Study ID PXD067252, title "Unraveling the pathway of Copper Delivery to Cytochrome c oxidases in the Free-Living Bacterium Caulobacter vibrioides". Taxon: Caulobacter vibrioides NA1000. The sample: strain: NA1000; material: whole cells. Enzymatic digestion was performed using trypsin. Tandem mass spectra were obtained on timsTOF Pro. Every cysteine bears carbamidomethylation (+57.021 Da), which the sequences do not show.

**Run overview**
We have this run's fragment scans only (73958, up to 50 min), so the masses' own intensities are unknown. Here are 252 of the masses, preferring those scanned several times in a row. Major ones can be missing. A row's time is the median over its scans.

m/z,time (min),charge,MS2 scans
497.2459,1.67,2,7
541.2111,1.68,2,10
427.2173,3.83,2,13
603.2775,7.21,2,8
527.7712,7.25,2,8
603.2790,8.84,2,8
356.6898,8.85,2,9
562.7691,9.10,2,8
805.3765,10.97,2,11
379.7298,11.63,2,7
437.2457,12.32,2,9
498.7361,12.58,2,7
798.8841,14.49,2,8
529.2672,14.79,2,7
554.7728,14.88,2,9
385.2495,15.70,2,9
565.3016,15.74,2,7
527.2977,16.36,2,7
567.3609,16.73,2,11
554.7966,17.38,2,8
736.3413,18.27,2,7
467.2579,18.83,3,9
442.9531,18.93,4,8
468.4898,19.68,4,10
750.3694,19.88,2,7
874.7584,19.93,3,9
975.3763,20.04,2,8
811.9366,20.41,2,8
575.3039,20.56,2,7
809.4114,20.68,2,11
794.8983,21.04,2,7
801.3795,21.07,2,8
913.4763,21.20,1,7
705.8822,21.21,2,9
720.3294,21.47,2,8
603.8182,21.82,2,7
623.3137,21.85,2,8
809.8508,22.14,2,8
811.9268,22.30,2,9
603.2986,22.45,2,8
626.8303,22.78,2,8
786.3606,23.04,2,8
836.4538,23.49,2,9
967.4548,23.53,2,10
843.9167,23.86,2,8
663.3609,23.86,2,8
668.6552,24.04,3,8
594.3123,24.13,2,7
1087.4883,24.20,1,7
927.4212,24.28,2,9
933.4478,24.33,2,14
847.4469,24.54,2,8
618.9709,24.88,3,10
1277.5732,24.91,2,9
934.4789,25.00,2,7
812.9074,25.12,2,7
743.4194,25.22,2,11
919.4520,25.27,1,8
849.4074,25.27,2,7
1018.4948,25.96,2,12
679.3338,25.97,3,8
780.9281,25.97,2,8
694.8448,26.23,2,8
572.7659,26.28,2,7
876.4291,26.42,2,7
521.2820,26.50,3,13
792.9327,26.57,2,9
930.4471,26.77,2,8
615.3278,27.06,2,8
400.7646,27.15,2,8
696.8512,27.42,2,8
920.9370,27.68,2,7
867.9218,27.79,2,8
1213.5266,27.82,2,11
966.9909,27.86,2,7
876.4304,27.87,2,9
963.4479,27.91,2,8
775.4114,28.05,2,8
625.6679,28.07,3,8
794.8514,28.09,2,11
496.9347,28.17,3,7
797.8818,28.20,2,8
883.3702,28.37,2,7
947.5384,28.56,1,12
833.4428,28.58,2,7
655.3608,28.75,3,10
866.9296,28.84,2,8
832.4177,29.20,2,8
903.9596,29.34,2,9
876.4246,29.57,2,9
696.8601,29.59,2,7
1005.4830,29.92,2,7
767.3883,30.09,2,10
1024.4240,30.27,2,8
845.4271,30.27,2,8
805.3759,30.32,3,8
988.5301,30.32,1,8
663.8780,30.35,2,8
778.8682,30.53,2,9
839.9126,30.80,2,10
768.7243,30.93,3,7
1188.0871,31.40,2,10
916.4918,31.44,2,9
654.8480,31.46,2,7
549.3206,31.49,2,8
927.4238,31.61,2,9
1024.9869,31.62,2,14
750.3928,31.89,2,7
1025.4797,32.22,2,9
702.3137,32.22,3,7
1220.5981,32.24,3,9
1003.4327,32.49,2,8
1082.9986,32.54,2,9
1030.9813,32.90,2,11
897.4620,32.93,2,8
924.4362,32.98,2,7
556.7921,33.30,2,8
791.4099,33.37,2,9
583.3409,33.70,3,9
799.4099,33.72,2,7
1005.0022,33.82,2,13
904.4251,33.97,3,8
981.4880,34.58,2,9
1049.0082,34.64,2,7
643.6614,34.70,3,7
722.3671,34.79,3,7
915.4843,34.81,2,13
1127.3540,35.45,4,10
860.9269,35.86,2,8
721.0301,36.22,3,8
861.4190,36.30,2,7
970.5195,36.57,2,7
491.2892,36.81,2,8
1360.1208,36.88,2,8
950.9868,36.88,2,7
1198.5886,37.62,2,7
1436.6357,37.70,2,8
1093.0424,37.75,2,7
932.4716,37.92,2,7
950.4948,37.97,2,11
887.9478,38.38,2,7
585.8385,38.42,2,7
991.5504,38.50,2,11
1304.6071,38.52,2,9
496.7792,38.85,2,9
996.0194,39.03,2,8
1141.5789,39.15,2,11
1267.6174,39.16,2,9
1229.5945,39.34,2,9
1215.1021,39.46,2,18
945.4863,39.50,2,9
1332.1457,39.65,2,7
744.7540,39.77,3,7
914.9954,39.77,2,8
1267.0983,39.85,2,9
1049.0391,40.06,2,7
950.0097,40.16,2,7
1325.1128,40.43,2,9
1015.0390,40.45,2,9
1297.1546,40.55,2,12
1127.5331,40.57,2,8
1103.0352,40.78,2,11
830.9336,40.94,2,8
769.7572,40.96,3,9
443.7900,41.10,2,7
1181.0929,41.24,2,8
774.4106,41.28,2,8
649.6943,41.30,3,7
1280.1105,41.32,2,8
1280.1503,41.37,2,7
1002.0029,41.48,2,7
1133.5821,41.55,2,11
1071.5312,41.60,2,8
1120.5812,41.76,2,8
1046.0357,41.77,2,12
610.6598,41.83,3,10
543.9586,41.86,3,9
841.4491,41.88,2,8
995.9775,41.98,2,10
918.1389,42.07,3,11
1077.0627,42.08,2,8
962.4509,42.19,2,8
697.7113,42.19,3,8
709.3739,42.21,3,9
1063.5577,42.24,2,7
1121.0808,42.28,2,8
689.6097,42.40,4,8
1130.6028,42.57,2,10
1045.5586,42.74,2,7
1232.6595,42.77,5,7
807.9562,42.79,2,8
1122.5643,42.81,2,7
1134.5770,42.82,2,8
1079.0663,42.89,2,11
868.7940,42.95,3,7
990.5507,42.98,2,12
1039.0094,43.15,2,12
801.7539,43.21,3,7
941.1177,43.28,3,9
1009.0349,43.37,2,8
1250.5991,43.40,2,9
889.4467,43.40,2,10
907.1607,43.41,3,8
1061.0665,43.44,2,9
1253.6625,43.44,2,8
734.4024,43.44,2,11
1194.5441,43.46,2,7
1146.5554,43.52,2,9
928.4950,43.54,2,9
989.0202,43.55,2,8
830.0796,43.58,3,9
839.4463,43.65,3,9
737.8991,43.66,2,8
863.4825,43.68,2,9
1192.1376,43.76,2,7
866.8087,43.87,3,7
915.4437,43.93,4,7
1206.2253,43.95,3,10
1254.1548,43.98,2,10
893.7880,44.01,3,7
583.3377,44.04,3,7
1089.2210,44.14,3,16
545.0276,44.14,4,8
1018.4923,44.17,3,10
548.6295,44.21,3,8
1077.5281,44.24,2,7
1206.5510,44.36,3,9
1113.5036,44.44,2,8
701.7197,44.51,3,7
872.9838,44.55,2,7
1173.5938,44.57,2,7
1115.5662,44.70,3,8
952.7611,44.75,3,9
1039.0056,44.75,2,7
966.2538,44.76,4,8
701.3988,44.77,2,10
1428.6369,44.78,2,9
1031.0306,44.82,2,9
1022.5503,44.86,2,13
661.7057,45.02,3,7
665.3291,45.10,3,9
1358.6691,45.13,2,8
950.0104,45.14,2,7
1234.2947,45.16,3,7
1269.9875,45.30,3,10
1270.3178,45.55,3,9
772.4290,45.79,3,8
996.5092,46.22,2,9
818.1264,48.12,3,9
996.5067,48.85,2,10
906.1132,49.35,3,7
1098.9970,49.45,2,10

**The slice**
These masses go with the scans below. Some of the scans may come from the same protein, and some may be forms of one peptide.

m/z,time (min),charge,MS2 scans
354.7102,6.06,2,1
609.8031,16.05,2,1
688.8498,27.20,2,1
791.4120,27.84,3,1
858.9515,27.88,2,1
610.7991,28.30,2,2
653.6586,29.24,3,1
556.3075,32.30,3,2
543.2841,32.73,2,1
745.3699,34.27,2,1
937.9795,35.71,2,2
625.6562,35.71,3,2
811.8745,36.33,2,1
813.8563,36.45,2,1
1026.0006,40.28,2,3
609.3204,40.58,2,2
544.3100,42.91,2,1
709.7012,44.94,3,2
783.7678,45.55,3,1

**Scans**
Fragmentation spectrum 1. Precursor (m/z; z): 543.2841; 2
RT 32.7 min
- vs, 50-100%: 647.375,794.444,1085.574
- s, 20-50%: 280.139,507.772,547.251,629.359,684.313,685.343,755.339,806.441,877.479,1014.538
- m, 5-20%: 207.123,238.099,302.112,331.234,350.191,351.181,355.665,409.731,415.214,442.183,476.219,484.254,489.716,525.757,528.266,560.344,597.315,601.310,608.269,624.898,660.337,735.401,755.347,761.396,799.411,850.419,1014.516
Assignment: AGYFSSVGGLK (prob. 90%)
Source protein: Secreted protease sapA (sapA, A0A0H3C6K3)
Ion assignments: y8 = 794.444 | y7 = 647.375 | p = 1085.574 | y10^2 = 507.772 | y7-H2O = 629.359 | y6 = 560.344 | y10 = 1014.516

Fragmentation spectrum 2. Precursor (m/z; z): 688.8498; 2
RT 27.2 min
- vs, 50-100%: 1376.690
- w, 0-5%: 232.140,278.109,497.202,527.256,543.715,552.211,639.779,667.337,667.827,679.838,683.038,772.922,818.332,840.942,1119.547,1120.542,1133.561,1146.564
Assignment: RTPGDYIAAAEGR (prob. 90%)
Source protein: Riboflavin biosynthesis protein RibD (CCNA_00929, A0A0H3C5Y7)
Ion assignments: p = 1376.690 | b5 = 527.256 | y2 = 232.140 | p-H2O^2 = 679.838 | y11 = 1119.547

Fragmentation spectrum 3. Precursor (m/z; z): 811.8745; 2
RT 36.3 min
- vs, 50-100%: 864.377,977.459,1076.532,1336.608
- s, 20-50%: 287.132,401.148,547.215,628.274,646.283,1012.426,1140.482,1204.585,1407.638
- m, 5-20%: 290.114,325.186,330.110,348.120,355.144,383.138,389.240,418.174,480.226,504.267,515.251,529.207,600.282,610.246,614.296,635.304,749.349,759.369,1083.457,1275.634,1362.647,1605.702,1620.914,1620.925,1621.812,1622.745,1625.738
Assignment: EMSAQVLDNMDIEK (prob. 99%)
Source protein: Elongation factor 4 (lepA, B8H2Z7)
Ion assignments: y8 = 977.459 | y9 = 1076.532 | y7 = 864.377 | b6-H2O = 628.274 | y10 = 1204.585 | b5 = 547.215 | b4-H2O = 401.148 | b6 = 646.283 | b5-H2O = 529.207 | y6 = 749.349 | b3-H2O = 330.110 | y5 = 635.304 | y4 = 504.267 | p = 1622.745 | b3 = 348.120 | int. MSAQ = 418.174 | y11 = 1275.634 | b7 = 759.369 | y12 = 1362.647 | int. MSA = 290.114 | y8-H2O^2 = 480.226 | y3 = 389.240

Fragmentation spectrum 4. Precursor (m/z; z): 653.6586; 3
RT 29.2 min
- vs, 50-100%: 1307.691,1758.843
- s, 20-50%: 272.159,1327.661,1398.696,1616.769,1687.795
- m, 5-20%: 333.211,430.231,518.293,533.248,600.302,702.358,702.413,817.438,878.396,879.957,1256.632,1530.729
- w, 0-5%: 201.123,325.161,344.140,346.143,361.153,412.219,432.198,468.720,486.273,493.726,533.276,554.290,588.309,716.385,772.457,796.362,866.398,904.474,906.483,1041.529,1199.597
Assignment: SLAASMAAGASHSDAIGQVSK (prob. 99%)
Source protein: Secreted protease sapA (sapA, A0A0H3C6K3)
Ion assignments: y19 = 1758.843 | b3 = 272.159 | y17 = 1616.769 | y15 = 1398.696 | y18 = 1687.795 | y14 = 1327.661 | y5 = 518.293 | y13 = 1256.632 | y3 = 333.211 | y8 = 817.438 | y12^2 = 600.302 | y7 = 702.413 | b5 = 430.231 | int. AASM = 361.153 | b5-H2O = 412.219 | b2 = 201.123 | y10 = 1041.529 | y9 = 904.474 | y12 = 1199.597

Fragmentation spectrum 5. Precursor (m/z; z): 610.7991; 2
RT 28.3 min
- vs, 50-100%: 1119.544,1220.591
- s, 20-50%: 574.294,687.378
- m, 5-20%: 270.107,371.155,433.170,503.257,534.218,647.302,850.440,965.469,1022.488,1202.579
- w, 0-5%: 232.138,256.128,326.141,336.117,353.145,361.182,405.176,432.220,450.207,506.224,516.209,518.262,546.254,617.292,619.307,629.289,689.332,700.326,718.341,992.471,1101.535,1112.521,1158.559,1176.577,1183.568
Against scan 2, this peptide measures about 156.10 Da lighter. The peaks in common include that scan's y2 and y11. Shifted by that mass: scan 2's b5 to 371.155 (b4 here).
Assignment: TPGDYIAAAEGR (prob. 99%)
Source protein: Riboflavin biosynthesis protein RibD (CCNA_00929, A0A0H3C5Y7)
Ion assignments: p = 1220.591 | y11 = 1119.544 | y6 = 574.294 | y7 = 687.378 | y10 = 1022.488 | y8 = 850.440 | y5 = 503.257 | b4 = 371.155 | b5 = 534.218 | b6 = 647.302 | int. PGDY = 433.170 | y9 = 965.469 | int. PGD = 270.107 | y4 = 432.220 | a5 = 506.224 | a6 = 619.307 | int. PGDYI = 546.254 | b5-H2O = 516.209 | b7 = 718.341 | b6-H2O = 629.289 | int. PGDYIA = 617.292 | y11-H2O = 1101.535 | b3 = 256.128 | y3 = 361.182 | y2 = 232.138 | int. GDY = 336.117 | b4-H2O = 353.145 | b7-H2O = 700.326

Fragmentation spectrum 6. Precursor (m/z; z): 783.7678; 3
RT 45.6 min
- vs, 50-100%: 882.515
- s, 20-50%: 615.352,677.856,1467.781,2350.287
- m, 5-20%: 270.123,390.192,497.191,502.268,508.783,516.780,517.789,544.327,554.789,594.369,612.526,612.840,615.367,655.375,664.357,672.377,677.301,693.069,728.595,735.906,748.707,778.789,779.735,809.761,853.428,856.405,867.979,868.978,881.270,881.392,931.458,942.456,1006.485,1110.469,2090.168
Assignment: MKELIPQHMFVIPIQAAIGGR (prob. 90%)
Source protein: Elongation factor 4 (lepA, B8H2Z7)
Ion assignments: y9 = 882.515 | b11^2 = 677.856 | b12 = 1467.781 | b5 = 615.352 | y19 = 2090.168 | y16^2 = 867.979 | y7 = 672.377 | y6 = 544.327 | b4 = 502.268 | b9^2 = 554.789

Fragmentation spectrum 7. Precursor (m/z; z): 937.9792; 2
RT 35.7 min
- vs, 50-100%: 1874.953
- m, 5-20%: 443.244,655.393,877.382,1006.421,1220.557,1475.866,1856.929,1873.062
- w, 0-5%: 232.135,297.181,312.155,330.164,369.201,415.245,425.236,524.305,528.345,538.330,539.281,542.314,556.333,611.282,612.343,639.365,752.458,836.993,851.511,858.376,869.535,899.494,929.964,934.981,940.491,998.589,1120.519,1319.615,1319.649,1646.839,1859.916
Assignment: IDTLLVTLEPCNHHGR (prob. 99%)
Source protein: Riboflavin biosynthesis protein RibD (CCNA_00929, A0A0H3C5Y7)
Ion assignments: p = 1874.953 | y7 = 877.382 | b4 = 443.244 | y8 = 1006.421 | y10 = 1220.557 | b6 = 655.393 | b3 = 330.164 | y14 = 1646.839 | b5 = 556.333 | b4-H2O = 425.236 | b5-H2O = 538.330 | b8-H2O = 851.511 | b9 = 998.589 | b8 = 869.535 | b3-H2O = 312.155 | y11 = 1319.615 | y3 = 369.201

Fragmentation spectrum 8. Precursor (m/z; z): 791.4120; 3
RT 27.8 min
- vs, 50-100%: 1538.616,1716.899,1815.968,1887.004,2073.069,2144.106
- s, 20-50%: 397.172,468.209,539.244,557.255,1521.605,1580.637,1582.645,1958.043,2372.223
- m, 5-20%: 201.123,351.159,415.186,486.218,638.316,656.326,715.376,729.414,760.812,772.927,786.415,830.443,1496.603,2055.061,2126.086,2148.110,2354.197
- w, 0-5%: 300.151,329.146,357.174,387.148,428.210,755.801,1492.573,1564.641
Assignment: EVADAAVGDTITDEKKPTAEALK (prob. 90%)
Source protein: Elongation factor 4 (lepA, B8H2Z7)
Ion assignments: y21 = 2144.106 | y16 = 1716.899 | y17 = 1815.968 | y18 = 1887.004 | y20 = 2073.069 | y19 = 1958.043 | p = 2372.223 | b6-H2O = 539.244 | b6 = 557.255 | b5-H2O = 468.209 | b4-H2O = 397.172 | b5 = 486.218 | y7 = 729.414 | y15^2 = 830.443 | y21^3 = 715.376 | b4 = 415.186 | b7 = 656.326 | y20-H2O = 2055.061 | y21-H2O = 2126.086 | b7-H2O = 638.316 | y14^2 = 772.927 | a2 = 201.123 | int. ADAA = 329.146 | int. VADA = 357.174

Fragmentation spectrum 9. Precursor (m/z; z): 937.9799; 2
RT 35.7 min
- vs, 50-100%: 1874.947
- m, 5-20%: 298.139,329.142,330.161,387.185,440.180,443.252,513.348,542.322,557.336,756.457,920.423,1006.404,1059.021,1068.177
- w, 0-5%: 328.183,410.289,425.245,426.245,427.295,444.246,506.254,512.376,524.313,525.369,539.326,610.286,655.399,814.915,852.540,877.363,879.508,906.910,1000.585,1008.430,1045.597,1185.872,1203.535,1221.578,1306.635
Same precursor as scan 7 and at about the same time. Shared peaks include scan 7's b3, b4, b6, y7 and y8.
Assignment: IDTLLVTLEPCNHHGR (prob. 90%)
Source protein: Riboflavin biosynthesis protein RibD (CCNA_00929, A0A0H3C5Y7)
Ion assignments: p = 1874.947 | b4 = 443.252 | b3 = 330.161 | b7 = 756.457 | y8 = 1006.404 | y14-H2O^2 = 814.915 | b6 = 655.399 | y7 = 877.363 | y10-NH3 = 1203.535 | b4-H2O = 425.245 | y4 = 506.254

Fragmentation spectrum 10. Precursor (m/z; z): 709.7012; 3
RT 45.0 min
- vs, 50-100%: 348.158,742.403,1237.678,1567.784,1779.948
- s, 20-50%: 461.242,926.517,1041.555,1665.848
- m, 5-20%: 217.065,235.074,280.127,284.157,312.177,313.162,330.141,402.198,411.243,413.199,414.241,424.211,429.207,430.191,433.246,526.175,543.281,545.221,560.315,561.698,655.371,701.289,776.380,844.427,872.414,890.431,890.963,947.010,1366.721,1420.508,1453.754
Assignment: M[+15.9949]SILVNSEPVDALSMLVHR (prob. 99%)
Source protein: Elongation factor 4 (lepA, B8H2Z7)
Ion assignments: y11 = 1237.678 | y16 = 1779.948 | y6 = 742.403 | b3 = 348.158 | y14 = 1567.784 | y8 = 926.517 | y9 = 1041.555 | b4 = 461.242 | y5 = 655.371 | b8-H2O = 872.414 | int. VNSE = 430.191 | a4 = 433.246 | y13 = 1453.754 | b8 = 890.431 | y12 = 1366.721 | y3 = 411.243 | y17^2 = 947.010 | b2 = 235.074 | y2 = 312.177 | b2-H2O = 217.065 | b5 = 560.315

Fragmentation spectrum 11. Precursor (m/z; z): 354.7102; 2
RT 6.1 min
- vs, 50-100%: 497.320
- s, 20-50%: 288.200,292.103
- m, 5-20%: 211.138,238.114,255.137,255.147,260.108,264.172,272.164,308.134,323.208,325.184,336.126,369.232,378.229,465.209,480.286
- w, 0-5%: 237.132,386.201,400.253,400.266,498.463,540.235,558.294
Assignment: GGPPKPR (prob. 85%); else something unlisted (prob. 15%)
Source protein: Cell division protein FtsQ (ftsQ, B8H082)
Ion assignments: y4 = 497.320 | y4-NH3 = 480.286 | y2-NH3 = 255.147 | int. PPK = 323.208 | y3 = 400.266

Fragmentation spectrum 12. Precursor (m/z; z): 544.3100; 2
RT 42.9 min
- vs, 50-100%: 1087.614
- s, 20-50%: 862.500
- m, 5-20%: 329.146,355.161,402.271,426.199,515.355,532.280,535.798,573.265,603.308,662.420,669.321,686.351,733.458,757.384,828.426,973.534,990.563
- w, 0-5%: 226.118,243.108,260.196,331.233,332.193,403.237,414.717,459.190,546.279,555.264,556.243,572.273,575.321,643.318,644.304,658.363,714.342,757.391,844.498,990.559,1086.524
Assignment: PQEAFIAALK (prob. 99%)
Source protein: Elongation factor 4 (lepA, B8H2Z7)
Ion assignments: p = 1087.614 | y8 = 862.500 | y9 = 990.563 | p-NH3^2 = 535.798 | b5 = 573.265 | b6 = 686.351 | y7 = 733.458 | y6 = 662.420 | b8 = 828.426 | y4 = 402.271 | y9-NH3 = 973.534 | y5 = 515.355 | b4 = 426.199 | int. QEA = 329.146 | b3 = 355.161 | b6-NH3 = 669.321 | y2 = 260.196 | y3 = 331.233 | b2 = 226.118 | y8-H2O = 844.498 | b5-NH3 = 556.243 | int. AFIA = 403.237 | b7 = 757.391

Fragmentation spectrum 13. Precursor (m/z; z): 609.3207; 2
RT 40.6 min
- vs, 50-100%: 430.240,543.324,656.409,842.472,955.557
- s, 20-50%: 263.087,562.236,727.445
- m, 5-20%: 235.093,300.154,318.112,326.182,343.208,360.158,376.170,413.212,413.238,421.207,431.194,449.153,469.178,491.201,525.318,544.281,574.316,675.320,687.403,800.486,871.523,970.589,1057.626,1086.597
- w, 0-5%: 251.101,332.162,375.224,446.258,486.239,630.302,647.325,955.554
Assignment: MMIDAILSPAR (prob. 99%)
Source protein: Riboflavin biosynthesis protein RibD (CCNA_00929, A0A0H3C5Y7)
Ion assignments: y5 = 543.324 | y8 = 842.472 | y9 = 955.557 | y6 = 656.409 | y4 = 430.240 | y7 = 727.445 | b5 = 562.236 | b2 = 263.087 | y3 = 343.208 | int. MIDA = 431.194 | int. IDA = 300.154 | b6 = 675.320 | b3 = 376.170 | a2 = 235.093 | int. MID = 360.158 | b4 = 491.201 | y10 = 1086.597 | y3-NH3 = 326.182 | y4-NH3 = 413.212 | y5-H2O = 525.318 | int. IDAI = 413.238 | a6 = 647.325

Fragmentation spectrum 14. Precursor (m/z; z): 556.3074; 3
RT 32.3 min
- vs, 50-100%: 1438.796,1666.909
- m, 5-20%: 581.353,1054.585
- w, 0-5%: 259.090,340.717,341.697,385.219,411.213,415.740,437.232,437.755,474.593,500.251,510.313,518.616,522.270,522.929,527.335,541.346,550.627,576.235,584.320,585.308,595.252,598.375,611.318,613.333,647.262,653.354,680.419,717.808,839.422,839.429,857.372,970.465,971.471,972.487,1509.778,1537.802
Assignment: IDLRDPEMVAVRPR (prob. 99%)
Source protein: Cell division protein FtsQ (ftsQ, B8H082)
Ion assignments: p = 1666.909 | y12 = 1438.796 | y9 = 1054.585 | y5-NH3 = 581.353 | b5 = 613.333 | y10^2 = 585.308 | y4-NH3 = 510.313 | y6-NH3 = 680.419 | int. DLR = 385.219 | b11-H2O^2 = 611.318 | y4 = 527.335 | b7 = 839.429 | y5 = 598.375 | b8 isotope = 971.471 | b8 = 970.465 | y6-NH3^2 = 340.717 | b7-H2O^2 = 411.213 | p-NH3^3 = 550.627

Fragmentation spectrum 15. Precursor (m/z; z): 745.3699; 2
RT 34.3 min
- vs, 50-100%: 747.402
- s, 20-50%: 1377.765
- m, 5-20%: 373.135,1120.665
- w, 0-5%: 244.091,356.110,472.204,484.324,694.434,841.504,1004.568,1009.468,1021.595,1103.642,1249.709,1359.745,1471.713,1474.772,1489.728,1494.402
Assignment: QVLDNMDIEKER (prob. 40%); else something unlisted (prob. 60%)
Source protein: Elongation factor 4 (lepA, B8H2Z7), if the peptide is right
Ion assignments: p = 1489.728

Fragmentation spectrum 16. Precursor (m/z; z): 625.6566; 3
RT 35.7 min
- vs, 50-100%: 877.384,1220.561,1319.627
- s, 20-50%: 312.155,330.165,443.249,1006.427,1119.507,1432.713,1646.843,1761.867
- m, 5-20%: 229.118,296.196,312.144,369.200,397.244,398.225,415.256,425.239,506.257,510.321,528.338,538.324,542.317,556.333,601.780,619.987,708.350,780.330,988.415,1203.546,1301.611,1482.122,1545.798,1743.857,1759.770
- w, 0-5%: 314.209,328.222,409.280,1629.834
The same neutral mass as scan 9, at another charge and at about the same time. Shared peaks include that scan's b3, b4, y4 and y8.
Assignment: IDTLLVTLEPCNHHGR (prob. 99%)
Source protein: Riboflavin biosynthesis protein RibD (CCNA_00929, A0A0H3C5Y7)
Ion assignments: y7 = 877.384 | y11 = 1319.627 | y10 = 1220.561 | y12 = 1432.713 | y8 = 1006.427 | b3 = 330.165 | y9 = 1119.507 | y14 = 1646.843 | b4 = 443.249 | y15 = 1761.867 | b3-H2O = 312.155 | y8-H2O = 988.415 | b4-H2O = 425.239 | y13 = 1545.798 | b5 = 556.333 | a5 = 528.338 | y11-H2O = 1301.611 | a4 = 415.256 | b5-H2O = 538.324 | y3 = 369.200 | b2 = 229.118 | y6 = 780.330 | y15-H2O = 1743.857 | int. LVT-H2O = 296.196 | y4 = 506.257 | p-NH3^3 = 619.987 | y12-NH3^2 = 708.350 | y10-H2O^2 = 601.780 | int. LVT = 314.209 | int. TLL = 328.222

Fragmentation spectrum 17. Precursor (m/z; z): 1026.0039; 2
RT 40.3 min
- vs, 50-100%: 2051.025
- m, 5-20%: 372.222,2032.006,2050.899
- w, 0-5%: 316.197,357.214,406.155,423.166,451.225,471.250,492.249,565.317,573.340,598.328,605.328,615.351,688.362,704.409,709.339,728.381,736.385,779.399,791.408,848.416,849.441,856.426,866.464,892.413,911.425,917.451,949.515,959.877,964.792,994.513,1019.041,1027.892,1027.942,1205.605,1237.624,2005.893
Assignment: ASGLYLDQPTLGM[+15.9949]DLADVR (prob. 90%)
Source protein: Cell division protein FtsQ (ftsQ, B8H082)
Ion assignments: p = 2051.025 | b6 = 605.328 | b5 = 492.249 | y8 = 892.413 | b8 = 848.416 | y6 = 688.362 | y5 = 573.340

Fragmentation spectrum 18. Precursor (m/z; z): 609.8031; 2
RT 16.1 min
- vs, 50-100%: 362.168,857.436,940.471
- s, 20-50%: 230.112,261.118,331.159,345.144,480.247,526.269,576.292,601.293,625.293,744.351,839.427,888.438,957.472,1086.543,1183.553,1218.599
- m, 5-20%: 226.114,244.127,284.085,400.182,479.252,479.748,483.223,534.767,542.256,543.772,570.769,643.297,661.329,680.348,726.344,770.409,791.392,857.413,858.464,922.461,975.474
Assignment: unassigned

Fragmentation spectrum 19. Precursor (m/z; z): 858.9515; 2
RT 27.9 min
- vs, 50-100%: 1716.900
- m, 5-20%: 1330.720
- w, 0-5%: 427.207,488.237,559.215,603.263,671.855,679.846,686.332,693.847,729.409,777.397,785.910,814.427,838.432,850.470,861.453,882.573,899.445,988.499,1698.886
Assignment: GDTITDEKKPTAEALK (prob. 90%)
Source protein: Elongation factor 4 (lepA, B8H2Z7)
Ion assignments: p = 1716.900 | y12 = 1330.720 | b6 = 603.263 | b13^2 = 693.847 | b9 = 988.499 | b15^2 = 785.910 | y7 = 729.409 | b5 = 488.237 | b15-NH3^2 = 777.397

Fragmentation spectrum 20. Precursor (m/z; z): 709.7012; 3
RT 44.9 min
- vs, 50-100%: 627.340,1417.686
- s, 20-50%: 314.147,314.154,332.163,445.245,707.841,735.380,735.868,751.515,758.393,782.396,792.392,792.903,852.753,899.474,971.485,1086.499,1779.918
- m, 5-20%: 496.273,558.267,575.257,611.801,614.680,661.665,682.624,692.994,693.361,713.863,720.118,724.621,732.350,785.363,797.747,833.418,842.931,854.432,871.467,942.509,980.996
Assignment: MSILVNSEPVDALSM[+15.9949]LVHR (prob. 99%)
Source protein: Elongation factor 4 (lepA, B8H2Z7)
Ion assignments: y11^2 = 627.340 | y13^2 = 735.380 | b4 = 445.245 | y14^2 = 792.392 | b3-H2O = 314.154 | b3 = 332.163 | y6 = 758.393 | b9 = 971.485 | y15-NH3^2 = 833.418 | y8 = 942.509 | y7 = 871.467 | int. PVDAL = 496.273

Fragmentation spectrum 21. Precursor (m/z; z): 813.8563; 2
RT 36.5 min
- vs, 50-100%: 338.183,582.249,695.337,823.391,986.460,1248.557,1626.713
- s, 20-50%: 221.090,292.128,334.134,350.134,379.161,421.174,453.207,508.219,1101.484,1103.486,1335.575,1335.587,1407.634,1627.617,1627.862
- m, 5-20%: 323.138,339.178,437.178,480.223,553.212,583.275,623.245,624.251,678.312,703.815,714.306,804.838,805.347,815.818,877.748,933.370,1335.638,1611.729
Assignment: GYASFDYQLEDYR (prob. 99%)
Source protein: Elongation factor 4 (lepA, B8H2Z7)
Ion assignments: y6 = 823.391 | y9 = 1248.557 | p = 1626.713 | y4 = 582.249 | y5 = 695.337 | y2 = 338.183 | y7 = 986.460 | y10 = 1335.587 | b4 = 379.161 | b3 = 292.128 | y8 = 1101.484 | y3 = 453.207 | b5-H2O = 508.219 | int. SFD = 350.134 | int. ASFD = 421.174 | b2 = 221.090 | y11^2 = 703.815 | p-NH3^2 = 805.347 | b6-H2O = 623.245 | y5-NH3 = 678.312

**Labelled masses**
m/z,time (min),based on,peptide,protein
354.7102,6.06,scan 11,GGPPKPR,ftsQ
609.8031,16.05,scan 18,unassigned,-
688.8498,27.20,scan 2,RTPGDYIAAAEGR,Riboflavin biosynthesis protein RibD (A0A0H3C5Y7)
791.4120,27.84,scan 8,EVADAAVGDTITDEKKPTAEALK,lepA
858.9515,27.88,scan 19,GDTITDEKKPTAEALK,lepA
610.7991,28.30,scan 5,TPGDYIAAAEGR,Riboflavin biosynthesis protein RibD (A0A0H3C5Y7)
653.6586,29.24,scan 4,SLAASMAAGASHSDAIGQVSK,sapA
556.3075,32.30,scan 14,IDLRDPEMVAVRPR,ftsQ
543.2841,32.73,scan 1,AGYFSSVGGLK,sapA
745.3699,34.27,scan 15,QVLDNMDIEKER (only a guess),"lepA, if the peptide is right"
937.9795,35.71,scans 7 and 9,IDTLLVTLEPCNHHGR,Riboflavin biosynthesis protein RibD (A0A0H3C5Y7)
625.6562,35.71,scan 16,IDTLLVTLEPCNHHGR,Riboflavin biosynthesis protein RibD (A0A0H3C5Y7)
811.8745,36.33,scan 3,EMSAQVLDNMDIEK,lepA
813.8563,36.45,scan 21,GYASFDYQLEDYR,lepA
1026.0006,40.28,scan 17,ASGLYLDQPTLGM[+15.9949]DLADVR,ftsQ
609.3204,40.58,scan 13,MMIDAILSPAR,Riboflavin biosynthesis protein RibD (A0A0H3C5Y7)
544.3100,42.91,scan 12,PQEAFIAALK,lepA
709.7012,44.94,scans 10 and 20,M[+15.9949]SILVNSEPVDALSMLVHR,lepA
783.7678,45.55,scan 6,MKELIPQHMFVIPIQAAIGGR,lepA

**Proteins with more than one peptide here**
- Scans 1 and 4: 2 peptides of Secreted protease sapA (sapA, A0A0H3C6K3). These scans cover residues 324-334 and 460-480 of its 658 residues.
- Scans 2, 5, 7, 9, 13 and 16: 4 peptides of Riboflavin biosynthesis protein RibD (CCNA_00929, A0A0H3C5Y7). These scans cover residues 1-11, 78-93 and 248-260 of its 331 residues.
- Scans 3, 6, 8, 10, 12, 19, 20 and 21: 7 peptides of Elongation factor 4 (lepA, B8H2Z7). These scans cover residues 40-53, 269-291, 469-481, 488-506, 520-540 and 589-598 of its 602 residues. Scan 15 may belong here too.
- Scans 11, 14 and 17: 3 peptides of Cell division protein FtsQ (ftsQ, B8H082). These scans cover residues 7-13, 115-133 and 276-289 of its 302 residues.